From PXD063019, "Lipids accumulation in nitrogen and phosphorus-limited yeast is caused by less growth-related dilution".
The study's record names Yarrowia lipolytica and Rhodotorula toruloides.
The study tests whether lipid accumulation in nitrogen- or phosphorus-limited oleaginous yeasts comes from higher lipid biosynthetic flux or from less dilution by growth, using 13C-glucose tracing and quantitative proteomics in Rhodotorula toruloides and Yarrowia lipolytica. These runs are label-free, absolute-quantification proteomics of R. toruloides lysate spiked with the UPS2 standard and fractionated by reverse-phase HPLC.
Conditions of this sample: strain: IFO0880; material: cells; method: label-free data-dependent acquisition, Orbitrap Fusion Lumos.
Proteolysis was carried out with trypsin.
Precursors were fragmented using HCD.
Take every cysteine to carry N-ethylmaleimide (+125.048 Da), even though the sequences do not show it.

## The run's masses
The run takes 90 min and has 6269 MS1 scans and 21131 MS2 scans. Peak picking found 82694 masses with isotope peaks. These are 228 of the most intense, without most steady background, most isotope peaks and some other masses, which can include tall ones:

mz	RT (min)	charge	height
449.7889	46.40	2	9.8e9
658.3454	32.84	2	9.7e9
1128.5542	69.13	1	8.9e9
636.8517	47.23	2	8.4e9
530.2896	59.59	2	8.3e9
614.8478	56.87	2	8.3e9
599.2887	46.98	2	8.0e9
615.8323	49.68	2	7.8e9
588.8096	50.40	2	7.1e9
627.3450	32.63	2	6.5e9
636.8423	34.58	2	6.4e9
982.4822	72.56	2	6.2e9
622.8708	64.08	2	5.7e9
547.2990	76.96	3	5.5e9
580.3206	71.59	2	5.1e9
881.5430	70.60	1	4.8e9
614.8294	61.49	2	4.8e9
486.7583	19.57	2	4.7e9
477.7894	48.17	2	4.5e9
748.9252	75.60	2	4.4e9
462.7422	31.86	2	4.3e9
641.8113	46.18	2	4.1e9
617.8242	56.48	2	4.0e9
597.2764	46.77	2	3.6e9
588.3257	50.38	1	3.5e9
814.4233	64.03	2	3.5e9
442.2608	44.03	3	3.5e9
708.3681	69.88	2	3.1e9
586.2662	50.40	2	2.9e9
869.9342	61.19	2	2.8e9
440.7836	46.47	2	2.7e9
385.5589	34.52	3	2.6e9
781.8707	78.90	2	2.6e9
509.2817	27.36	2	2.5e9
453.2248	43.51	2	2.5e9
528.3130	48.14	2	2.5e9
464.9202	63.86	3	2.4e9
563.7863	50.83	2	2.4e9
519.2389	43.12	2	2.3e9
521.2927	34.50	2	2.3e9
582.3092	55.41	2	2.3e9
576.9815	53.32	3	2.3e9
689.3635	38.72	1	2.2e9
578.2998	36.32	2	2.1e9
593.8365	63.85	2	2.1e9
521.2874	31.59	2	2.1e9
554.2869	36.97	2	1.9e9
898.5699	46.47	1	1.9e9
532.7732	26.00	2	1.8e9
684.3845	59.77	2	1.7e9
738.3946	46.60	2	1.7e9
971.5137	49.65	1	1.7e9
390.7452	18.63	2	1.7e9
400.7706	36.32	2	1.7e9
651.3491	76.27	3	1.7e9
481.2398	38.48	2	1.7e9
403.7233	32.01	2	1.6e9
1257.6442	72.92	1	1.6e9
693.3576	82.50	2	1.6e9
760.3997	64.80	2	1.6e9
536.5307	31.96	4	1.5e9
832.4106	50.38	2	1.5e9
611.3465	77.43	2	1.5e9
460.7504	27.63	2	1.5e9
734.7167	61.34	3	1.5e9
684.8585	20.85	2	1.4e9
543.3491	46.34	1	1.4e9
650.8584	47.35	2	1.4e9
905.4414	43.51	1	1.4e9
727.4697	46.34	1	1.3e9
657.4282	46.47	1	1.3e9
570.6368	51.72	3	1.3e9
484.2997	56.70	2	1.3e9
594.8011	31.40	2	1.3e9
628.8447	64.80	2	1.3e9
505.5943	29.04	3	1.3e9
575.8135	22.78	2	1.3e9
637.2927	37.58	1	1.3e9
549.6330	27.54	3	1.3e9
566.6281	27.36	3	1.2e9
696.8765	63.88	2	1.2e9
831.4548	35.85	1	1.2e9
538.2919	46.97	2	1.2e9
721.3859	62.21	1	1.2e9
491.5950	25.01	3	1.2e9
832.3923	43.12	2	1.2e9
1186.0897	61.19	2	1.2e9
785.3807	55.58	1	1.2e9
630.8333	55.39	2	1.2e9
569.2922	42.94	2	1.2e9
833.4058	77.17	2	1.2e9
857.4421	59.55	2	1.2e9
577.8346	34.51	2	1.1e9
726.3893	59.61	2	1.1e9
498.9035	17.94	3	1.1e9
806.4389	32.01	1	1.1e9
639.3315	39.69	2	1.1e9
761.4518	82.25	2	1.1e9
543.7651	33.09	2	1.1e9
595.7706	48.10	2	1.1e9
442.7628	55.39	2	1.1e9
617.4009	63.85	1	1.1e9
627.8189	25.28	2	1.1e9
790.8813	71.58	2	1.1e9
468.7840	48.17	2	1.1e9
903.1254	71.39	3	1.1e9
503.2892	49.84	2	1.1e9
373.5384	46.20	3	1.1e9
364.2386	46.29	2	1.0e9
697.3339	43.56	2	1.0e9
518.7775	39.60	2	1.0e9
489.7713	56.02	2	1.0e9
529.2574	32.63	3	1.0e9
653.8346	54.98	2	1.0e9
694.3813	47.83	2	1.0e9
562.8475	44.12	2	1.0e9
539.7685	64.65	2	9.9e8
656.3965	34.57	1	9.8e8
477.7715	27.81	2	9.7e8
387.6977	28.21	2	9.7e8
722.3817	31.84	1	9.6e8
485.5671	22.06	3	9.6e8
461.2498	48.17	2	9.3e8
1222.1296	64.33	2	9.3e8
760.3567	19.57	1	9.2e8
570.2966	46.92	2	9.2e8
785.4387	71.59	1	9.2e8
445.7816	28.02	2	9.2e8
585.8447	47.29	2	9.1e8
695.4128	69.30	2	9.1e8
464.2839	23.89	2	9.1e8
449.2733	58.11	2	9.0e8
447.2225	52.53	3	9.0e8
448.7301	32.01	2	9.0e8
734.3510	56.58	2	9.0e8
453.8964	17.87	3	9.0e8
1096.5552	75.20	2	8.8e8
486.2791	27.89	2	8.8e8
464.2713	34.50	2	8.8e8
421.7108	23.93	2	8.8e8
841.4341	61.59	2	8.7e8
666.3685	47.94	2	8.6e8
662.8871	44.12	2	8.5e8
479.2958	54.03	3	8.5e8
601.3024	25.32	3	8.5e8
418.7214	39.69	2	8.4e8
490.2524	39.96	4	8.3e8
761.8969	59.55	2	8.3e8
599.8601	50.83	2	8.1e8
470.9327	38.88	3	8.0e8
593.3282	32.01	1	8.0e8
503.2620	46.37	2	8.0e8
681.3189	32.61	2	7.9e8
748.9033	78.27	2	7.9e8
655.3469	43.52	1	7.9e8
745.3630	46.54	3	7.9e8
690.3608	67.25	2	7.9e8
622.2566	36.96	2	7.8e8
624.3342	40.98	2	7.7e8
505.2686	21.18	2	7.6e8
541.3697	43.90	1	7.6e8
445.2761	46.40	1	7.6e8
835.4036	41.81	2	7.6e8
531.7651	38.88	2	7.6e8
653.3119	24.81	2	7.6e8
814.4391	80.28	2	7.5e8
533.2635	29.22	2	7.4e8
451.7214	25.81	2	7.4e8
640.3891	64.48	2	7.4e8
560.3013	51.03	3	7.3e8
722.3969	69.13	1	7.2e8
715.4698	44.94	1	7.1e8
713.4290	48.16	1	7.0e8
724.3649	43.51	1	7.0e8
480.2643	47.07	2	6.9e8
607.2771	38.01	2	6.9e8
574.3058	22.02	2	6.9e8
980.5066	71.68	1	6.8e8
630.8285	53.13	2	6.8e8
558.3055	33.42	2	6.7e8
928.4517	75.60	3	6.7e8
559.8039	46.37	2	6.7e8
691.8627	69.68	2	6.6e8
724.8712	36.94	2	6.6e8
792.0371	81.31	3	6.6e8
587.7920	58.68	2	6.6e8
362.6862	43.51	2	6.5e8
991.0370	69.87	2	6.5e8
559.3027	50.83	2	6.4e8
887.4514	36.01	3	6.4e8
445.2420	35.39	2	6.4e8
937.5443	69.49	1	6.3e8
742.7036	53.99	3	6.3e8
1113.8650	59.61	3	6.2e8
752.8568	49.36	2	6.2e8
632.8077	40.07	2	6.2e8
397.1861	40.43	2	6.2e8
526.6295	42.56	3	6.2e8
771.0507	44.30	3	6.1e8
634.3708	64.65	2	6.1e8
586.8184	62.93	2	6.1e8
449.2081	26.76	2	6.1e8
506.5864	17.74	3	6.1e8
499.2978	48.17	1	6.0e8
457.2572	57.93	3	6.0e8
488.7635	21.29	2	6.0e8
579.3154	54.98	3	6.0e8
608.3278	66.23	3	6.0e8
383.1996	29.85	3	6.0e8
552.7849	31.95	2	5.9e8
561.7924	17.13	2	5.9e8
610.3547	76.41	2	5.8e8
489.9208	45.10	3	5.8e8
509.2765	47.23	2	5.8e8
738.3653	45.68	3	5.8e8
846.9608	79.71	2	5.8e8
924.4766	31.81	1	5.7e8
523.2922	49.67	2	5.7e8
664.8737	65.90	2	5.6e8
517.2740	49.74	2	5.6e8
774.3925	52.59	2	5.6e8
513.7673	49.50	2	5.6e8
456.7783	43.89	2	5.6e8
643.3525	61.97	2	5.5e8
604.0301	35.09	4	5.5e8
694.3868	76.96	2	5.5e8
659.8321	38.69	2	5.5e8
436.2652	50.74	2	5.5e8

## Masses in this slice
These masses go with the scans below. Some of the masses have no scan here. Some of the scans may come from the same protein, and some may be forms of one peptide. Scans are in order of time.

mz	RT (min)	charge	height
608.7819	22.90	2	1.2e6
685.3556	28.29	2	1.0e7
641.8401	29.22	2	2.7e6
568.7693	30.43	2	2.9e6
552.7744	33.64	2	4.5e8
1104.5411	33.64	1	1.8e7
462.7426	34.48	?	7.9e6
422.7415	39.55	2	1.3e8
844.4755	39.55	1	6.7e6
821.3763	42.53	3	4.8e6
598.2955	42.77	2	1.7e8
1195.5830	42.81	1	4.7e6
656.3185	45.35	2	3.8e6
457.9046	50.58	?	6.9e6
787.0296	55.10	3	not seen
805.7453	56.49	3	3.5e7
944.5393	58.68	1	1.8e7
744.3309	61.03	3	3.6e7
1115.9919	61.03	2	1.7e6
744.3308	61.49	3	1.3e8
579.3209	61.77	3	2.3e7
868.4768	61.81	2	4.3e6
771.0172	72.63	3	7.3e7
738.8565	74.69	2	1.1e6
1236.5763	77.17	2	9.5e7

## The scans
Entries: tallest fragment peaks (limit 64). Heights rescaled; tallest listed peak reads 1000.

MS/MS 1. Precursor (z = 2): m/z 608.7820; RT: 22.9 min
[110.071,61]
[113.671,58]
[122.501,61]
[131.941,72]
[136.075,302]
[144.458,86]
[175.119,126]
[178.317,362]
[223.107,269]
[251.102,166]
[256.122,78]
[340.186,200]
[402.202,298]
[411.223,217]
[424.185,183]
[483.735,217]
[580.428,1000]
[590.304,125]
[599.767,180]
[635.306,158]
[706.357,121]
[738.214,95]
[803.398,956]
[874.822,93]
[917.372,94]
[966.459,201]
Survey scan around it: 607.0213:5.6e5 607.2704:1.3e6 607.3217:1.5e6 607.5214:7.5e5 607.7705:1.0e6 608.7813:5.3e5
Labelled peaks: y1+ +R 175.12, y6+ 635.31, y7+ +A 706.36, y8+ +P 803.40, y8++ 402.20, y9+ +Y 966.46, y9++ 483.74, b2+ +SY 251.10, a2+ 223.11, precursor-H2O++ 599.77, internal-YYP 424.19, imm Y 136.08
Peptide candidates:
1. SYYPASSTQGR (confidence 95%)
Source protein: Mannosyltransferase putative-domain containing protein (AAT19DRAFT_11035, A0A2S9ZYN0)

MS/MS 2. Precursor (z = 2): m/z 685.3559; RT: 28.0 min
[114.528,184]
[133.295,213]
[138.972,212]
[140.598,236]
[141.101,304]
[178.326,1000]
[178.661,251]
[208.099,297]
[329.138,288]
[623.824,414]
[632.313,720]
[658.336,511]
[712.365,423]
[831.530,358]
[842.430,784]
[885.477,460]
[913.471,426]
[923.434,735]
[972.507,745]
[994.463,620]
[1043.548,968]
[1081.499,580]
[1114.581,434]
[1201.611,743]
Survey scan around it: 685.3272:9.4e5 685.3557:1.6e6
Labelled peaks: y7+ 658.34, y9+ +AR 885.48, y10+ +S 972.51, y11+ +A 1043.55, y12+ +A 1114.58, y13+ +S 1201.61, b8+ 712.37, b14-H2O++ 623.82, a2+ 141.10
Peptide candidates:
1. APSAASARPPVASTS (confidence 90%)
Source protein: BY PROTMAP: gi|647401265|emb|CDR47393.1| RHTO0S14e02982g1_1 [Rhodosporidium toruloides] (FGENESH: predicted gene_2.623, A0A0K3C9P1)

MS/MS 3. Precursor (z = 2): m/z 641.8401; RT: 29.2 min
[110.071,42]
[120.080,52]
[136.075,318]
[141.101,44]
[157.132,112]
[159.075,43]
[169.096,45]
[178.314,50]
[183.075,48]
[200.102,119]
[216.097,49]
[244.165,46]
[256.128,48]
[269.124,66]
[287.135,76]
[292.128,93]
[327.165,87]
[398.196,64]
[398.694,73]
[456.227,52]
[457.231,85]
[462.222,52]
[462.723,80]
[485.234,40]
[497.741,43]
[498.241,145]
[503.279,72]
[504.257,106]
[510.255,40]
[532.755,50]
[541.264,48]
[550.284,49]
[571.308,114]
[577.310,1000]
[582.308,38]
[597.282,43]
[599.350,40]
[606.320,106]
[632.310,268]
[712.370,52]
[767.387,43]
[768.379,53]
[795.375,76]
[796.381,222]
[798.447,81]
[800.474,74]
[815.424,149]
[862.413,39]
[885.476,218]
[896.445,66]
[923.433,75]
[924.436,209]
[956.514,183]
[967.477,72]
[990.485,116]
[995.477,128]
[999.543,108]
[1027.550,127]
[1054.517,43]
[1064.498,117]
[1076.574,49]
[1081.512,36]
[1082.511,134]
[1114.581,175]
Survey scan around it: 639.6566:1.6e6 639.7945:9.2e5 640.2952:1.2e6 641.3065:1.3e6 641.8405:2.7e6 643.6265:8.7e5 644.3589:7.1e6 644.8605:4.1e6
Relative to scan 2, the neutral mass is about 87.03 Da lighter. Shared peaks include that scan's b8+. Moved by the same mass: that scan's y7+ to 571.31 (y6+ here), y9+ to 798.45 (y8+ here), y10+ to 885.48 (y9+ here), y11+ to 956.51 (y10+ here), y12+ to 1027.55 (y11+ here).
Labelled peaks: y6+ 571.31, y8+ +AR 798.45, y9+ +S 885.48, y10+ +A 956.51, y11+ +A 1027.55, y12+ +S 1114.58, y13++ +P 606.32, b2+ +AP 169.10, b3+ +S 256.13, b4+ +A 327.17, b6+ +AS 485.23, b8+ +AR 712.37, b11++ +PPV 503.28, b12+ +A 1076.57, b13++ +S 582.31, a2+ 141.10
Peptide candidates:
1. APSAASARPPVAST (confidence 99%)
Source protein: BY PROTMAP: gi|647401265|emb|CDR47393.1| RHTO0S14e02982g1_1 [Rhodosporidium toruloides] (FGENESH: predicted gene_2.623, A0A0K3C9P1)

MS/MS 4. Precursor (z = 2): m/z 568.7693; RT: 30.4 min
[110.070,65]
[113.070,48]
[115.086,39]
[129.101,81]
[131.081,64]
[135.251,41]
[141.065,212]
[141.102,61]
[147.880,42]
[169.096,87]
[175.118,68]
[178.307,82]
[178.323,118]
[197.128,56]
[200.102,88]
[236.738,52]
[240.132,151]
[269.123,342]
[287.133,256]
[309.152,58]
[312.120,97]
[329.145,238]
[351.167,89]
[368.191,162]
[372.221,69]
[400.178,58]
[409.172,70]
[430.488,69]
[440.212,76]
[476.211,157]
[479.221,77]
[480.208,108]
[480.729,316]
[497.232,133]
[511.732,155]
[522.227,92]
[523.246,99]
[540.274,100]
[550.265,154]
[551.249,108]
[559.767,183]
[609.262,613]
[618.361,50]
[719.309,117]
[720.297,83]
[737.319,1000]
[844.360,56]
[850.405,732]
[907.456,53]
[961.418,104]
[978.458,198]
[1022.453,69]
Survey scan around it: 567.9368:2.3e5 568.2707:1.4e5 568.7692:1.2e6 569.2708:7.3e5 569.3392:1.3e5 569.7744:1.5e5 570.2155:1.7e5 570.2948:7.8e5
Labelled peaks: y1+ +R 175.12, y3+ +W(diox)E 522.23, y4+ +S 609.26, y5+ +Q 737.32, y6+ +I 850.41, y7+ +Q 978.46, b3+ +GTQ 287.13, y5-H2O+ 719.31, y5-NH3+ 720.30, y7-H2O++ 480.73, b2-H2O+ 141.07, b3-H2O+ 269.12, a2+ 131.08, precursor-H2O++ 559.77
Peptide candidates:
1. GTQIQSW(diox)ER (confidence 90%)
Source protein: Eukaryotic translation initiation factor 2A (FGENESH: predicted gene_2.535, A0A0K3CAE2)

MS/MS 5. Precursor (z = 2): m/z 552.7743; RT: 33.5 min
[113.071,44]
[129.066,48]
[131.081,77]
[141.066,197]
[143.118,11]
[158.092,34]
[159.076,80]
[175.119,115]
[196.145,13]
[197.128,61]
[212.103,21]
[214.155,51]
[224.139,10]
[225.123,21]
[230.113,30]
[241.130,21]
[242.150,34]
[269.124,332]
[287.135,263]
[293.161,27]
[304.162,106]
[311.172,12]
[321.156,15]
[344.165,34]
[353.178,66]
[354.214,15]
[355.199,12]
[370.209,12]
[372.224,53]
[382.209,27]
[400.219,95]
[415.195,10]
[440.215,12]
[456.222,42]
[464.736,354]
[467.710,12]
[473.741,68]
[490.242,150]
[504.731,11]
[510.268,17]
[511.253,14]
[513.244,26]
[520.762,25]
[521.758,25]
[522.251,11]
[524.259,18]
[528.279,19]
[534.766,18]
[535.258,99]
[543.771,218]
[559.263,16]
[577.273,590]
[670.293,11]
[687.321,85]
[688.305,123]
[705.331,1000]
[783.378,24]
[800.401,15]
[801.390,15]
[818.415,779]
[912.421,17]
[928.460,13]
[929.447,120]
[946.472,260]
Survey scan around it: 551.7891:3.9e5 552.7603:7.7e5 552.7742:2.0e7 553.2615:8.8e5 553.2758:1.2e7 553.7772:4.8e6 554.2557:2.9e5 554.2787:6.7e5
Against scan 4, the neutral mass is about 31.99 Da lighter. The peaks in common include that scan's b3+ and y1+. Shifted by that mass: that scan's y3+ to 490.24, y4+ to 577.27, y5+ to 705.33, y6+ to 818.42, y7+ to 946.47.
Labelled peaks: y1+ +R 175.12, y2+ +E 304.16, y3+ +W 490.24, y4+ +S 577.27, y5+ +Q 705.33, y6+ +I 818.42, y7+ +Q 946.47, y7++ 473.74, b2+ +GT 159.08, b3+ +Q 287.14, b4+ +I 400.22, b5+ +Q 528.28, b7+ +SW 801.39, y1-NH3+ 158.09, y4-H2O+ 559.26, y5-H2O+ 687.32, y5-NH3+ 688.31, y5-H2O++ 344.17, y6-H2O+ 800.40, y7-H2O+ 928.46, y7-NH3+ 929.45, y7-H2O++ 464.74, b2-H2O+ 141.07, b3-H2O+ 269.12, b4-H2O+ 382.21, b5-H2O+ 510.27, b5-NH3+ 511.25, b7-H2O+ 783.38, b8-H2O+ 912.42, a2+ 131.08, a4+ 372.22, precursor-H2O++ 543.77, internal-TQ-H2O 212.10, internal-QI-CO 214.16, internal-TQ 230.11, internal-QI 242.15, internal-QIQ 370.21
Peptide candidates:
1. GTQIQSWER (confidence 99%)
Source protein: Eukaryotic translation initiation factor 2A (FGENESH: predicted gene_2.535, A0A0K3CAE2)

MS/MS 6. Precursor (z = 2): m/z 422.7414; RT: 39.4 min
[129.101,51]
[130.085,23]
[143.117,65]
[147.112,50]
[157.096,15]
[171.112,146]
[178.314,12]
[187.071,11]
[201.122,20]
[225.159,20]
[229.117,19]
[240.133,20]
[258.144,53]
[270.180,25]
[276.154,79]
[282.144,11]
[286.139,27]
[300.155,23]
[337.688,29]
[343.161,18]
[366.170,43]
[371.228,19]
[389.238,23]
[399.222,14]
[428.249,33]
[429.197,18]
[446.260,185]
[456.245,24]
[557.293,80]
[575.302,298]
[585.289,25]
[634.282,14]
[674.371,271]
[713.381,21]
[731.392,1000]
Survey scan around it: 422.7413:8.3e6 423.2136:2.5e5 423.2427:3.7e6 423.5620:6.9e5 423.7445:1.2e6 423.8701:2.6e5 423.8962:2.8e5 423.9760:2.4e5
Labelled peaks: y1+ +K 147.11, y2+ +E 276.15, y3+ +L 389.24, y4+ +G 446.26, y5+ +E 575.30, y6+ +V 674.37, y6++ 337.69, y7+ +G 731.39, b2+ +LG 171.11, b3+ +V 270.18, b4+ +E 399.22, b5+ +G 456.25, y1-H2O+ 129.10, y1-NH3+ 130.09, y2-H2O+ 258.14, y3-H2O+ 371.23, y4-H2O+ 428.25, y5-H2O+ 557.29, y7-H2O+ 713.38, a2+ 143.12, internal-GV 157.10, internal-EG 187.07, internal-VE-CO 201.12, internal-VE 229.12, internal-EGL-H2O 282.14, internal-GVE 286.14, internal-EGL 300.16, internal-GVEG 343.16, internal-EGLE 429.20
Peptide candidates:
1. LGVEGLEK (confidence 99%)
Source protein: BY PROTMAP: gi|647401265|emb|CDR47393.1| RHTO0S14e02982g1_1 [Rhodosporidium toruloides] (FGENESH: predicted gene_2.623, A0A0K3C9P1)

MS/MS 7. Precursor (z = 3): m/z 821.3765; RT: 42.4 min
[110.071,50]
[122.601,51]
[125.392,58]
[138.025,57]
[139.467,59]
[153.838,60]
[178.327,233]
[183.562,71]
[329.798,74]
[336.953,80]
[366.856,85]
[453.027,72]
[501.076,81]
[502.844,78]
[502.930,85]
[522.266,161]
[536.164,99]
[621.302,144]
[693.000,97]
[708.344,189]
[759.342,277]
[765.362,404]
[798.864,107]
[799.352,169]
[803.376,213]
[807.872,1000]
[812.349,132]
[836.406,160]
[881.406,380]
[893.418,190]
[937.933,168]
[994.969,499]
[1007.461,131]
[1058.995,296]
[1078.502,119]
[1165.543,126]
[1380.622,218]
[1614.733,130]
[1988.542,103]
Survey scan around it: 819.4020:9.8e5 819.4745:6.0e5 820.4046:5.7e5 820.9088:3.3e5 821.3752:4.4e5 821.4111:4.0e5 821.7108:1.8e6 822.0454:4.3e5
Labelled peaks: y6+ 621.30, y7+ +S 708.34, y8+ +G 765.36, y9+ +A 836.41, y10+ +G 893.42, y11+ +N 1007.46, y12+ +A 1078.50, y13+ +S 1165.54, y15+ +SQ 1380.62, y16++ +H 759.34, y17+ +P 1614.73, y17++ 807.87, y18++ +F 881.41, y19++ +L 937.93, y20++ +N 994.97, y22++ +GA 1059.00, y17-H2O++ 798.86, y17-NH3++ 799.35, imm H 110.07
Peptide candidates:
1. SGSNGANLFPHSQSANGAGSGGFGQR (confidence 99%)
Source protein: Eukaryotic translation initiation factor 2A (FGENESH: predicted gene_2.535, A0A0K3CAE2)

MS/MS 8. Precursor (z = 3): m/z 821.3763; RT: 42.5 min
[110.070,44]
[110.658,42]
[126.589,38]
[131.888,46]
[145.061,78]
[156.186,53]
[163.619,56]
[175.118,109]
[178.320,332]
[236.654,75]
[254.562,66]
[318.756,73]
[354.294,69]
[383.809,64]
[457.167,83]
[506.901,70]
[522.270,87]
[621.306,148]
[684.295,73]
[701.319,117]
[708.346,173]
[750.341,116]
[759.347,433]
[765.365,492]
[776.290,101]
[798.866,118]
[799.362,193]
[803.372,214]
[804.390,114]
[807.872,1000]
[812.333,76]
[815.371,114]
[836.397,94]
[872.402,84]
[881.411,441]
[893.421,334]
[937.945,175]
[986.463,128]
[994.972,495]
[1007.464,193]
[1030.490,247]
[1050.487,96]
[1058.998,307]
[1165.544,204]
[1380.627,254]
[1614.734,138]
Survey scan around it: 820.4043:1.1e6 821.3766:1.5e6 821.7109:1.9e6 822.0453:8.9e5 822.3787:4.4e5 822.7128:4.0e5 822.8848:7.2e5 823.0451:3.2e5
Same precursor as scan 7 and at about the same time. Recurring here: scan 7's y15+, y16++, y17+, y17++, y18++, y19++, y20++ and y22++.
Labelled peaks: y1+ +R 175.12, y6+ 621.31, y7+ +S 708.35, y8+ +G 765.37, y9+ +A 836.40, y10+ +G 893.42, y11+ +N 1007.46, y13+ +SA 1165.54, y15+ +SQ 1380.63, y16++ +H 759.35, y17+ +P 1614.73, y17++ 807.87, y18++ +F 881.41, y19++ +L 937.95, y20++ +N 994.97, y21++ +A 1030.49, y22++ +G 1059.00, b2+ +SG 145.06, b8+ 701.32, y16-H2O++ 750.34, y17-H2O++ 798.87, y17-NH3++ 799.36, y18-H2O++ 872.40, y20-NH3++ 986.46, y22-NH3++ 1050.49, b6-NH3+ 457.17, b8-NH3+ 684.30, precursor-H2O+++ 815.37, imm H 110.07
Peptide candidates:
1. SGSNGANLFPHSQSANGAGSGGFGQR (confidence 99%)
Source protein: Eukaryotic translation initiation factor 2A (FGENESH: predicted gene_2.535, A0A0K3CAE2)

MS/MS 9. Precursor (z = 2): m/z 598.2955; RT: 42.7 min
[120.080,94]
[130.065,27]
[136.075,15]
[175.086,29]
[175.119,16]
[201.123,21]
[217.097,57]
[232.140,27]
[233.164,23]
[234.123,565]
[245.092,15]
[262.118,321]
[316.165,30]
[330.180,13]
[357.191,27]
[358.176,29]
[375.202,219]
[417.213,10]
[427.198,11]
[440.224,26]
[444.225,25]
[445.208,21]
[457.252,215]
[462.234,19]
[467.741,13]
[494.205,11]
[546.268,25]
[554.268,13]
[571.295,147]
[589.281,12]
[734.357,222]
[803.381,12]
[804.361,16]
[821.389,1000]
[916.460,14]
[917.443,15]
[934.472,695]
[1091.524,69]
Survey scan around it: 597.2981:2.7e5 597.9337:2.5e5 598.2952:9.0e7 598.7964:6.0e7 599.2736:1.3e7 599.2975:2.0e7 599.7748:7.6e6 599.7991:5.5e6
Labelled peaks: y1+ +R 175.12, y2+ +G 232.14, y4+ +PQ 457.25, y5+ +N 571.30, y6+ +Y 734.36, y7+ +S 821.39, y8+ +I 934.47, y8++ 467.74, b2+ +NF 262.12, b3+ +I 375.20, b4+ +S 462.23, y4-NH3+ 440.22, y5-NH3+ 554.27, y7-H2O+ 803.38, y7-NH3+ 804.36, y8-H2O+ 916.46, y8-NH3+ 917.44, b2-NH3+ 245.09, b3-H2O+ 357.19, b3-NH3+ 358.18, b4-H2O+ 444.23, b4-NH3+ 445.21, a2+ 234.12, internal-IS 201.12, imm F 120.08, imm Y 136.08
Peptide candidates:
1. NFISYNPQGR (confidence 99%)
Source protein: Eukaryotic translation initiation factor 2A (FGENESH: predicted gene_2.535, A0A0K3CAE2)

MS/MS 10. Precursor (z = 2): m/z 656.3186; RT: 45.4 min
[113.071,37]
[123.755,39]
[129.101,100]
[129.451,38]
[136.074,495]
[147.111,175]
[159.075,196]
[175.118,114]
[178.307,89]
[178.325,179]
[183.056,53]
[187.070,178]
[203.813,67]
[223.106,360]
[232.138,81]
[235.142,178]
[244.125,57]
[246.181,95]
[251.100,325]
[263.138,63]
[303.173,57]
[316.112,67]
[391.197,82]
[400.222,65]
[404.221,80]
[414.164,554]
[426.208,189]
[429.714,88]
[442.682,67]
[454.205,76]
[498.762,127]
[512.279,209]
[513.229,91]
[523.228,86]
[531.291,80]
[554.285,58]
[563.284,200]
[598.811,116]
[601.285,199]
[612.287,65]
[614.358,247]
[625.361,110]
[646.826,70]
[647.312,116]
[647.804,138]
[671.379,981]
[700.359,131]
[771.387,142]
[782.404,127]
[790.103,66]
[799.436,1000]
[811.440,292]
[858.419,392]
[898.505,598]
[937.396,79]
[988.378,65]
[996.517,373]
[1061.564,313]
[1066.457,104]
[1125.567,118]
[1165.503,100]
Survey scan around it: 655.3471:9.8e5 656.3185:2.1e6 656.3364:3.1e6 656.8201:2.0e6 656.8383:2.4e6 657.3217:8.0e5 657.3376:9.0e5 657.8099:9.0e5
Labelled peaks: y1+ +K 147.11, y2+ +V 246.18, y4+ +HE 512.28, y5+ +L 625.36, y6+ +W 811.44, y8+ +GQ 996.52, y8++ 498.76, y9+ +E 1125.57, y9++ 563.28, y10++ +A 598.81, b2+ +DA 187.07, b3+ +E 316.11, b8+ 937.40, b9+ +E 1066.46, b10+ +V 1165.50, y1-H2O+ 129.10, y9-H2O++ 554.29, a2+ 159.08, precursor-H2O++ 647.31, precursor-NH3++ 647.80
Peptide candidates:
1. DAEGQWLHEVK (confidence 99%)
Source protein: Ribosome biogenesis regulatory protein (RHTO0S_03e02102g, A0A061AKH4)

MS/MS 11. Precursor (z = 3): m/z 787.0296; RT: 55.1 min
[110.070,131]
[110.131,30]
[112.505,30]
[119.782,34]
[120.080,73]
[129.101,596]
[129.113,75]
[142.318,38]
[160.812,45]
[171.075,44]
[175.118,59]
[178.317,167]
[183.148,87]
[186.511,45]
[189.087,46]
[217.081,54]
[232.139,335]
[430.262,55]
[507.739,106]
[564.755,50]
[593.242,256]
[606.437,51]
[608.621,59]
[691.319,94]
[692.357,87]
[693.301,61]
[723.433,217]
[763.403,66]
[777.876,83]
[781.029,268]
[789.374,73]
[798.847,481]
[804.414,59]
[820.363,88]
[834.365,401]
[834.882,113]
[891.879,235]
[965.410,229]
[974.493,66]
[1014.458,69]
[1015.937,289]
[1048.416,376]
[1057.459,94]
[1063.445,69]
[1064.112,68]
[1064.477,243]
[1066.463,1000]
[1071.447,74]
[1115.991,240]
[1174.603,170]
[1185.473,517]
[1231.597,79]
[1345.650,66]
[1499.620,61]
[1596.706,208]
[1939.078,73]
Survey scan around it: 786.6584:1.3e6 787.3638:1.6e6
Labelled peaks: y1+ +R 175.12, y2+ +G 232.14, y6+ 691.32, y7+ +E 820.36, y8+ +C 1048.42, y9+ +H 1185.47, y9++ 593.24, y11++ +TV 693.30, y12+ +N 1499.62, y13+ +P 1596.71, y13++ 798.85, y14++ +A 834.37, y15++ +D 891.88, y16++ +F 965.41, y17++ +T 1015.94, y18++ +T 1066.46, y19++ +V 1115.99, b4+ 430.26, b6+ +FD 692.36, b7+ +A 763.40, b9+ +PN 974.49, b11+ +TV 1174.60, b14++ +HCE 834.88, b18++ 1064.48, y18-H2O++ 1057.46, precursor-H2O+++ 781.03, imm H 110.07, imm F 120.08, imm R 129.11
Peptide candidates:
1. KVTTFDAPNTVHCEWSADGR (confidence 99%)
Source protein: Eukaryotic translation initiation factor 2A (FGENESH: predicted gene_2.535, A0A0K3CAE2)

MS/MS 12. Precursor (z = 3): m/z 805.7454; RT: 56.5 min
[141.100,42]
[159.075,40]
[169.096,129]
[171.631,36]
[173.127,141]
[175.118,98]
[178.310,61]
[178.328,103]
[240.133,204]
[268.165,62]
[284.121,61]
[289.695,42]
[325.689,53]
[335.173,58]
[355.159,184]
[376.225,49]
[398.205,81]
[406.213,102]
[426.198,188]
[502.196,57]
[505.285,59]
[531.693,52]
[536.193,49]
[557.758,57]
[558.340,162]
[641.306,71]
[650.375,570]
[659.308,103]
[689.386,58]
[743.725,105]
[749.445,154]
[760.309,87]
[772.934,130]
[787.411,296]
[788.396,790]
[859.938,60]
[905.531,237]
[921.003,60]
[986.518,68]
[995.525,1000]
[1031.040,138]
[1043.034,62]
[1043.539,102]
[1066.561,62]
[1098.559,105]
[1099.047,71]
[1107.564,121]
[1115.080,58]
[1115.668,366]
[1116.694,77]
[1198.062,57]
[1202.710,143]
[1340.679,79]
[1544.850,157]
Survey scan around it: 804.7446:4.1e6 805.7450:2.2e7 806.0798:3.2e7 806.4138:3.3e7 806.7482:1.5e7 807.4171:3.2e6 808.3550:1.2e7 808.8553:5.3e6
Labelled peaks: y1+ +R 175.12, y5+ 650.38, y5++ 325.69, y6+ +V 749.45, y8+ +GV 905.53, y10+ +PL 1115.67, y10++ 558.34, y11+ +S 1202.71, y15+ 1544.85, y15++ 772.93, y20++ 995.53, y21++ +A 1031.04, y22++ +A 1066.56, y23++ +P 1115.08, y23+++ 743.73, b3+ +DAP 284.12, b4+ +A 355.16, b5+ +A 426.20, y20-H2O++ 986.52, a2+ 159.08, a5+ 398.21, internal-AP-CO 141.10, internal-AP 169.10, internal-APA 240.13, internal-PLG 268.17
Peptide candidates:
1. DAPAAPSSSSPSSASPLGVVPHQIR (confidence 90%)
Source protein: Ubiquitin-like modifier-activating enzyme ATG7 (FGENESH: predicted gene_18.118, A0A0K3CW82)

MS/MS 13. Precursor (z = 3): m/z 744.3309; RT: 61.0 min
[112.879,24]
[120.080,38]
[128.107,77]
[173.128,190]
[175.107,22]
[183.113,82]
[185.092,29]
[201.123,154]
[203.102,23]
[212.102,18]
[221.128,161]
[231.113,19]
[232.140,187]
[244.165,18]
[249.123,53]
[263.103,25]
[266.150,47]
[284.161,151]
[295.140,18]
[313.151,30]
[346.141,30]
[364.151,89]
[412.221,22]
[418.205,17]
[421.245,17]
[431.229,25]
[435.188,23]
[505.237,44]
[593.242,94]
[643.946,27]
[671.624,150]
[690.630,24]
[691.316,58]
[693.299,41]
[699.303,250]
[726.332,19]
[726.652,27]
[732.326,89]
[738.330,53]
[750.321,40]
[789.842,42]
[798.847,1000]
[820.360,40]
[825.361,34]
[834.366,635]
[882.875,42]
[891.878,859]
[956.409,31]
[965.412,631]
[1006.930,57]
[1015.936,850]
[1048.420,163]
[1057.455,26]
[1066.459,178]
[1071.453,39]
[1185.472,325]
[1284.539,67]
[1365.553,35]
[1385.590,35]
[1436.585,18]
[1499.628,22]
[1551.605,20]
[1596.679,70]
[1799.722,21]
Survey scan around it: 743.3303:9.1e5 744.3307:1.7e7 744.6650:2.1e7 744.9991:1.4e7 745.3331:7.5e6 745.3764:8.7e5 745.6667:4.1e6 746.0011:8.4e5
Against scan 11, this peptide measures about 128.10 Da lighter. The peaks in common include scan 11's y12+, y13+, y13++, y14++, y15++, y16++, y17++ and y18++.
Labelled peaks: y2+ +GR 232.14, y4+ +AD 418.21, y5+ +S 505.24, y6+ +W 691.32, y7+ +E 820.36, y8+ +C 1048.42, y9+ +H 1185.47, y9++ 593.24, y10+ +V 1284.54, y11+ +T 1385.59, y11++ 693.30, y12+ +N 1499.63, y12++ 750.32, y13+ +P 1596.68, y13++ 798.85, y14++ +A 834.37, y15++ +D 891.88, y16++ +F 965.41, y16+++ 643.95, y17++ +T 1015.94, y18++ +T 1066.46, b2+ +VT 201.12, y13-H2O++ 789.84, y14-H2O++ 825.36, y15-H2O++ 882.88, y16-H2O++ 956.41, y17-H2O++ 1006.93, y18-H2O++ 1057.46, b2-H2O+ 183.11, b3-H2O+ 284.16, b4-H2O+ 431.23, a2+ 173.13, precursor-H2O+++ 738.33, internal-TT-CO 175.11, internal-TT-H2O 185.09, internal-TT 203.10, internal-PN 212.10, internal-TF-CO 221.13, internal-TF-H2O 231.11, internal-TF 249.12, internal-FD 263.10, internal-PNT-H2O 295.14, internal-PNT 313.15, internal-TFD-H2O 346.14, internal-TFD 364.15, internal-PNTV 412.22, internal-TFDA 435.19, imm F 120.08
Peptide candidates:
1. VTTFDAPNTVHCEWSADGR (confidence 99%)
Source protein: Eukaryotic translation initiation factor 2A (FGENESH: predicted gene_2.535, A0A0K3CAE2)

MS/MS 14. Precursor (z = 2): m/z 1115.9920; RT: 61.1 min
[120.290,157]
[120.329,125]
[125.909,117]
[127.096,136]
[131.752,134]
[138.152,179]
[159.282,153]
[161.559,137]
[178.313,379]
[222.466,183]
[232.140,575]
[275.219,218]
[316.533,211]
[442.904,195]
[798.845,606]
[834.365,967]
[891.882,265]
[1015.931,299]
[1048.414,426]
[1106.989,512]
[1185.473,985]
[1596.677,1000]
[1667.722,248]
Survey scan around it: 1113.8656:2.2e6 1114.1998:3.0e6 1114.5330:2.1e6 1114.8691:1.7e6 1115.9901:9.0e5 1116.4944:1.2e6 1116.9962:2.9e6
The same neutral mass as scan 13, at another charge and at about the same time. Recurring here: that scan's y2+, y8+, y9+, y13+, y13++, y14++, y15++ and y17++.
Labelled peaks: y2+ +GR 232.14, y8+ 1048.41, y9+ +H 1185.47, y13+ 1596.68, y13++ 798.85, y14+ +A 1667.72, y14++ 834.37, y15++ +D 891.88, y17++ +TF 1015.93, precursor-H2O++ 1106.99
Peptide candidates:
1. VTTFDAPNTVHCEWSADGR (confidence 90%)
Source protein: Eukaryotic translation initiation factor 2A (FGENESH: predicted gene_2.535, A0A0K3CAE2)

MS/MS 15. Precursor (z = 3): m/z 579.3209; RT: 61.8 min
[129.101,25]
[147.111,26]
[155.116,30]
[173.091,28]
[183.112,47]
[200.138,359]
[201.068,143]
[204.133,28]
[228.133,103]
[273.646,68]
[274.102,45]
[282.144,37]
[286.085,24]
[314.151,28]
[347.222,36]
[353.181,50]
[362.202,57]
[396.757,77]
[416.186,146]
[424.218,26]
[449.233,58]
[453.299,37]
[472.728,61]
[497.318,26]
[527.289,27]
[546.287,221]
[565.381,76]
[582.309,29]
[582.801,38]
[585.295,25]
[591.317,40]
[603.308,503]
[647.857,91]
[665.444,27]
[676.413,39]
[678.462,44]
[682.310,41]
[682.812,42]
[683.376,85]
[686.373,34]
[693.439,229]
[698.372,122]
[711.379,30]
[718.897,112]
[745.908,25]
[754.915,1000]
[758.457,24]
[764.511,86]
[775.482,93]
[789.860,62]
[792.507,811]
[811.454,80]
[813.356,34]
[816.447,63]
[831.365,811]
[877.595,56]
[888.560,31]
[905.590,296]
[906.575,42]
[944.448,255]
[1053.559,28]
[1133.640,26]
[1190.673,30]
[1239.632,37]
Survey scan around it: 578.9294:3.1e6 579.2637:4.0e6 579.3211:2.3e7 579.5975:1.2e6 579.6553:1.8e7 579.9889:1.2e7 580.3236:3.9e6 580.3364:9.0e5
Labelled peaks: y1+ +K 147.11, y2+ +G 204.13, y4+ +GT 362.20, y5+ +S 449.23, y6+ +P 546.29, y6++ 273.65, y7+ +G 603.31, y8+ +C 831.37, y8++ 416.19, y9+ +I 944.45, y9++ 472.73, y12+ +PVV 1239.63, y13++ +R 698.37, y14++ +I 754.92, y15++ +L 811.45, b2+ +NL 228.13, b4+ +IR 497.32, b6+ +PV 693.44, b6++ 347.22, b7+ +V 792.51, b7++ 396.76, b8+ +I 905.59, b8++ 453.30, b9+ +C 1133.64, b10+ +G 1190.67, y1-H2O+ 129.10, y4-NH3++ 173.09, y7-H2O+ 585.30, y8-H2O+ 813.36, y14-H2O++ 745.91, b6-NH3+ 676.41, b7-NH3+ 775.48, b8-NH3+ 888.56, a2+ 200.14, a6+ 665.44, a7+ 764.51, a8+ 877.60, internal-CG 286.09
Peptide candidates:
1. NLIRPVVICGPSGTGK (confidence 99%)
Source protein: Guanylate kinase (FGENESH: predicted gene_16.160, A0A0K3CQM3)

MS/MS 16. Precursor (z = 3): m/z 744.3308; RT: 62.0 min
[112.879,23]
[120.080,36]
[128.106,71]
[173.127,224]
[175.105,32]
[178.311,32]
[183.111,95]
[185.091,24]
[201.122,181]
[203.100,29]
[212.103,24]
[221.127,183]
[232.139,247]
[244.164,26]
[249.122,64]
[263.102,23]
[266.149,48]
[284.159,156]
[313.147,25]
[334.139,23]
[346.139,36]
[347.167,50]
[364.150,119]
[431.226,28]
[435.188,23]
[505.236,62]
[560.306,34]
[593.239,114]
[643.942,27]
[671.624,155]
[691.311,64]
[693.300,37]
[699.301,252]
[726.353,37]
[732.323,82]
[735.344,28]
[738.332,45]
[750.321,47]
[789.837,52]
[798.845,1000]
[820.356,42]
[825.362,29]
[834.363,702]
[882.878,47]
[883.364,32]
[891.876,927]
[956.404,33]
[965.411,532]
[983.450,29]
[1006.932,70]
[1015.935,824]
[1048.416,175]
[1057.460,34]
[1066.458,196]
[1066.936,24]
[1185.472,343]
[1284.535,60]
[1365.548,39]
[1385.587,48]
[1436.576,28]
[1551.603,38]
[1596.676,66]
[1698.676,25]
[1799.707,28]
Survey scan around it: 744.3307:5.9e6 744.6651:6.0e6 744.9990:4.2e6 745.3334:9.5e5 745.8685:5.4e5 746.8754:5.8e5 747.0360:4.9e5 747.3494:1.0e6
Same precursor as scan 13. Shared peaks include that scan's y13+, y13++, y14++, y15++, y16++, y16+++, y17++ and y18++.
Labelled peaks: y2+ +GR 232.14, y3+ +D 347.17, y5+ +SA 505.24, y6+ +W 691.31, y7+ +E 820.36, y8+ +C 1048.42, y9+ +H 1185.47, y9++ 593.24, y10+ +V 1284.54, y11+ +T 1385.59, y11++ 693.30, y12++ +N 750.32, y13+ +P 1596.68, y13++ 798.85, y14++ +A 834.36, y15++ +D 891.88, y16++ +F 965.41, y16+++ 643.94, y17++ +T 1015.94, y18++ +T 1066.46, b2+ +VT 201.12, y13-H2O++ 789.84, y14-H2O++ 825.36, y15-H2O++ 882.88, y15-NH3++ 883.36, y16-H2O++ 956.40, y17-H2O++ 1006.93, y18-H2O++ 1057.46, b2-H2O+ 183.11, b3-H2O+ 284.16, b4-H2O+ 431.23, a2+ 173.13, precursor-H2O+++ 738.33, internal-TT-H2O 185.09, internal-TT 203.10, internal-PN 212.10, internal-TF-CO 221.13, internal-TF 249.12, internal-FD 263.10, internal-PNT 313.15, internal-FDA 334.14, internal-TFD-H2O 346.14, internal-TFD 364.15, internal-TFDA 435.19, imm F 120.08
Peptide candidates:
1. VTTFDAPNTVHCEWSADGR (confidence 99%)
Source protein: Eukaryotic translation initiation factor 2A (FGENESH: predicted gene_2.535, A0A0K3CAE2)

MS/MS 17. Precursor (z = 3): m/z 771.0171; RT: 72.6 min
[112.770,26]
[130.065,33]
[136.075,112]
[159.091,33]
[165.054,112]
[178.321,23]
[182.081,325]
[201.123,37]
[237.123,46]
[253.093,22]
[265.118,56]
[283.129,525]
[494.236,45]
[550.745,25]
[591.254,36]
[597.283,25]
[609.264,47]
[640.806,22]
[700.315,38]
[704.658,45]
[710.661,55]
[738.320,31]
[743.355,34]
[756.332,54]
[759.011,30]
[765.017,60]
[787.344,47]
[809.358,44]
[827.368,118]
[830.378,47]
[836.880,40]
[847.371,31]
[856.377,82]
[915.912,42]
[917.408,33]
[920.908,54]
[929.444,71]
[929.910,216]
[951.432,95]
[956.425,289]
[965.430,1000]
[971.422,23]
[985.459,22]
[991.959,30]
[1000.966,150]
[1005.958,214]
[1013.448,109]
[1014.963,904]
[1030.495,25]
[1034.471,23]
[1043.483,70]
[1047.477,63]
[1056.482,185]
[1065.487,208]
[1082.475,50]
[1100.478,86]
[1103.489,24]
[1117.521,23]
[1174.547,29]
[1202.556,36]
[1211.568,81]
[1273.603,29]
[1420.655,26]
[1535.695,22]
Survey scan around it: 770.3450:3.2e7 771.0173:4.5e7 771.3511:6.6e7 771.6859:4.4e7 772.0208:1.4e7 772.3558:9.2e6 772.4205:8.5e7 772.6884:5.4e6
Labelled peaks: y1+ +Y 182.08, y2+ +T 283.13, y10+ 1211.57, b5+ 494.24, b6+ +D 609.26, b7+ +F 756.33, b8+ +A 827.37, b9+ +W 1013.45, b10+ +S 1100.48, b10++ 550.75, b15++ 856.38, b16++ +F 929.91, b17++ +A 965.43, b18++ +V 1014.96, b19++ +T 1065.49, y2-H2O+ 265.12, y10-H2O++ 597.28, b6-H2O+ 591.25, b7-H2O+ 738.32, b8-H2O+ 809.36, b10-H2O+ 1082.48, b15-H2O++ 847.37, b16-H2O++ 920.91, b17-H2O++ 956.43, b18-H2O++ 1005.96, b19-H2O++ 1056.48, a9+ 985.46, precursor-H2O+++ 765.02, internal-VT 201.12, internal-HD 253.09, imm Y 136.08, imm W 159.09
Peptide candidates:
1. EGGIHDFAWSPNDREFAVTY (confidence 99%)
Source protein: Eukaryotic translation initiation factor 2A (FGENESH: predicted gene_2.535, A0A0K3CAE2)

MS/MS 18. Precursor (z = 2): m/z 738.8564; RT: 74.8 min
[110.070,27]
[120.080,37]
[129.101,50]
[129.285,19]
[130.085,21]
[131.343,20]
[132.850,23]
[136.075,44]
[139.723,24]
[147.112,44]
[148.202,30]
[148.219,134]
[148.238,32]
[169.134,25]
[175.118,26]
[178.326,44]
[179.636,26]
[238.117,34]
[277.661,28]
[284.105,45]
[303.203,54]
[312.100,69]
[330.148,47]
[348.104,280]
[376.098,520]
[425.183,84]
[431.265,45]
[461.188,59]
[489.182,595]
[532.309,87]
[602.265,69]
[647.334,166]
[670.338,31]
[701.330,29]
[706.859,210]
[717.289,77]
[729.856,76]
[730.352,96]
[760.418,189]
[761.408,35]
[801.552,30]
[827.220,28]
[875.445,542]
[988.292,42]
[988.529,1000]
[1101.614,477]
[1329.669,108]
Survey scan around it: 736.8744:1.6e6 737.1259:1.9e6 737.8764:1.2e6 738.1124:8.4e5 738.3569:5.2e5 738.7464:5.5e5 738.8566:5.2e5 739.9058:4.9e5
Labelled peaks: y1+ +K 147.11, y3+ +GV 303.20, y5+ +TQ 532.31, y6+ +D 647.33, y7+ +I 760.42, y8+ +D 875.45, y9+ +L 988.53, y10+ +I 1101.61, y11+ +C 1329.67, b2+ +M(ox)C 376.10, b3+ +I 489.18, b4+ +L 602.27, b5+ +D 717.29, y1-H2O+ 129.10, y1-NH3+ 130.09, b2-CH4SO+ 312.10, b3-CH4SO+ 425.18, a2+ 348.10, a3+ 461.19, precursor-CH4SO++ 706.86, precursor-H2O++ 729.86, precursor-H2O++ 13C 730.35
Peptide candidates:
1. M(ox)CILDIDTQGVK (confidence 99%)
Source protein: Guanylate kinase (FGENESH: predicted gene_16.160, A0A0K3CQM3)

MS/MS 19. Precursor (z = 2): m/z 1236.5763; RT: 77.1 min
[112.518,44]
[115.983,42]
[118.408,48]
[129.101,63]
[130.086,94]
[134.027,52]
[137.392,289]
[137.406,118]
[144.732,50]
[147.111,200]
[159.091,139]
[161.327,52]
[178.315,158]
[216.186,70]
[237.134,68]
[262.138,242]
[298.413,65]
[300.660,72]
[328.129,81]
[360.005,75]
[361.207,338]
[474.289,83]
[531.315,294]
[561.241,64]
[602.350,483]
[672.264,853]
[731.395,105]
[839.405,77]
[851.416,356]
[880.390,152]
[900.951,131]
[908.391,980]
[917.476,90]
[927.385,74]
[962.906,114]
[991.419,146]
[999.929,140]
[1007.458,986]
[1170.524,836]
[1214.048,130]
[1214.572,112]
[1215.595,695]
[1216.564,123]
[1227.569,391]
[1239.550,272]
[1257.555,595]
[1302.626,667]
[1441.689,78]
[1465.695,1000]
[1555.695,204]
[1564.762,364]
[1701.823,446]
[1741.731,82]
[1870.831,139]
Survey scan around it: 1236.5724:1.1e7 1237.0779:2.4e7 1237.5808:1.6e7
Labelled peaks: y1+ +K 147.11, y2+ +D 262.14, y3+ +V 361.21, y4+ +I 474.29, y5+ +G 531.32, y6+ +A 602.35, y7+ +E 731.40, y8+ +W 917.48, y11+ +PSN 1215.60, y12+ +S 1302.63, y13+ +Y 1465.70, y14+ +V 1564.76, y15+ +H 1701.82, y15++ 851.42, y16++ +V 900.95, b2+ +CV 328.13, b5+ +TNE 672.26, b7+ +VH 908.39, b8+ +V 1007.46, b9+ +Y 1170.52, b10+ +S 1257.56, b13+ +PSN 1555.70, b14+ +W 1741.73, b15+ +E 1870.83, b17++ +AG 999.93, y1-H2O+ 129.10, y1-NH3+ 130.09, b10-H2O+ 1239.55, b15-NH3++ 927.39, b16-NH3++ 962.91, b17-NH3++ 991.42, precursor-H2O++ 1227.57, internal-VH 237.13, imm W 159.09
Peptide candidates:
1. CVTNEVHVYSPSNWEAGIVDK (confidence 99%)
Source protein: Eukaryotic translation initiation factor 2A (FGENESH: predicted gene_2.535, A0A0K3CAE2)

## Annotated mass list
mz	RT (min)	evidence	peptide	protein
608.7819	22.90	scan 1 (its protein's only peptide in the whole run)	SYYPASSTQGR	Mannosyltransferase putative-domain containing protein (A0A2S9ZYN0) (rests on one peptide)
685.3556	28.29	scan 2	APSAASARPPVASTS	BY PROTMAP: gi|647401265|emb|CDR47393.1| RHTO0S14e02982g1_1 [Rhodosporidium toruloides] (A0A0K3C9P1)
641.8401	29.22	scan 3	APSAASARPPVAST	BY PROTMAP: gi|647401265|emb|CDR47393.1| RHTO0S14e02982g1_1 [Rhodosporidium toruloides] (A0A0K3C9P1)
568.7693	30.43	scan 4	GTQIQSW(diox)ER	Eukaryotic translation initiation factor 2A (A0A0K3CAE2)
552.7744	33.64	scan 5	GTQIQSWER	Eukaryotic translation initiation factor 2A (A0A0K3CAE2)
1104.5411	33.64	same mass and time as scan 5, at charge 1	GTQIQSWER	Eukaryotic translation initiation factor 2A (A0A0K3CAE2)
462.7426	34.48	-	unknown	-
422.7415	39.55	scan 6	LGVEGLEK	BY PROTMAP: gi|647401265|emb|CDR47393.1| RHTO0S14e02982g1_1 [Rhodosporidium toruloides] (A0A0K3C9P1)
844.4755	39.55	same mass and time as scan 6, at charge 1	LGVEGLEK	BY PROTMAP: gi|647401265|emb|CDR47393.1| RHTO0S14e02982g1_1 [Rhodosporidium toruloides] (A0A0K3C9P1)
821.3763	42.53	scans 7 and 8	SGSNGANLFPHSQSANGAGSGGFGQR	Eukaryotic translation initiation factor 2A (A0A0K3CAE2)
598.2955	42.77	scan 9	NFISYNPQGR	Eukaryotic translation initiation factor 2A (A0A0K3CAE2)
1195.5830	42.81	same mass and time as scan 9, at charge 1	NFISYNPQGR	Eukaryotic translation initiation factor 2A (A0A0K3CAE2)
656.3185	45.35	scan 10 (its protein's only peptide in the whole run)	DAEGQWLHEVK	Ribosome biogenesis regulatory protein (A0A061AKH4) (rests on one peptide)
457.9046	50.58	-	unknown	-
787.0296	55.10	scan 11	KVTTFDAPNTVHCEWSADGR	Eukaryotic translation initiation factor 2A (A0A0K3CAE2)
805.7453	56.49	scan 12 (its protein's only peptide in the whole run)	DAPAAPSSSSPSSASPLGVVPHQIR	Ubiquitin-like modifier-activating enzyme ATG7 (A0A0K3CW82) (rests on one peptide)
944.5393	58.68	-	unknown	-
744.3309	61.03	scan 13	VTTFDAPNTVHCEWSADGR	Eukaryotic translation initiation factor 2A (A0A0K3CAE2)
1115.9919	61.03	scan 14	VTTFDAPNTVHCEWSADGR	Eukaryotic translation initiation factor 2A (A0A0K3CAE2)
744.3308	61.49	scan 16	VTTFDAPNTVHCEWSADGR	Eukaryotic translation initiation factor 2A (A0A0K3CAE2)
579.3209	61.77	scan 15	NLIRPVVICGPSGTGK	Guanylate kinase (A0A0K3CQM3)
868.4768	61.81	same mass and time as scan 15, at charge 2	NLIRPVVICGPSGTGK	Guanylate kinase (A0A0K3CQM3)
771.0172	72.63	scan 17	EGGIHDFAWSPNDREFAVTY	Eukaryotic translation initiation factor 2A (A0A0K3CAE2)
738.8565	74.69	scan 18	M(ox)CILDIDTQGVK	Guanylate kinase (A0A0K3CQM3)
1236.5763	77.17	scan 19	CVTNEVHVYSPSNWEAGIVDK	Eukaryotic translation initiation factor 2A (A0A0K3CAE2)

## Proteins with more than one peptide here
- Scans 2, 3 and 6: 3 peptides of BY PROTMAP: gi|647401265|emb|CDR47393.1| RHTO0S14e02982g1_1 [Rhodosporidium toruloides] (FGENESH: predicted gene_2.623, A0A0K3C9P1). These scans cover residues 134-148 and 205-212 of its 287 residues.
- Scans 4, 5, 7, 8, 9, 11, 13, 14, 16, 17 and 19: 7 peptides of Eukaryotic translation initiation factor 2A (FGENESH: predicted gene_2.535, A0A0K3CAE2). These scans cover residues 86-94, 144-164, 270-289, 315-324, 348-367 and 471-496 of its 622 residues.
- Scans 15 and 18: 2 peptides of Guanylate kinase (FGENESH: predicted gene_16.160, A0A0K3CQM3). These scans cover residues 6-21 and 101-112 of its 207 residues.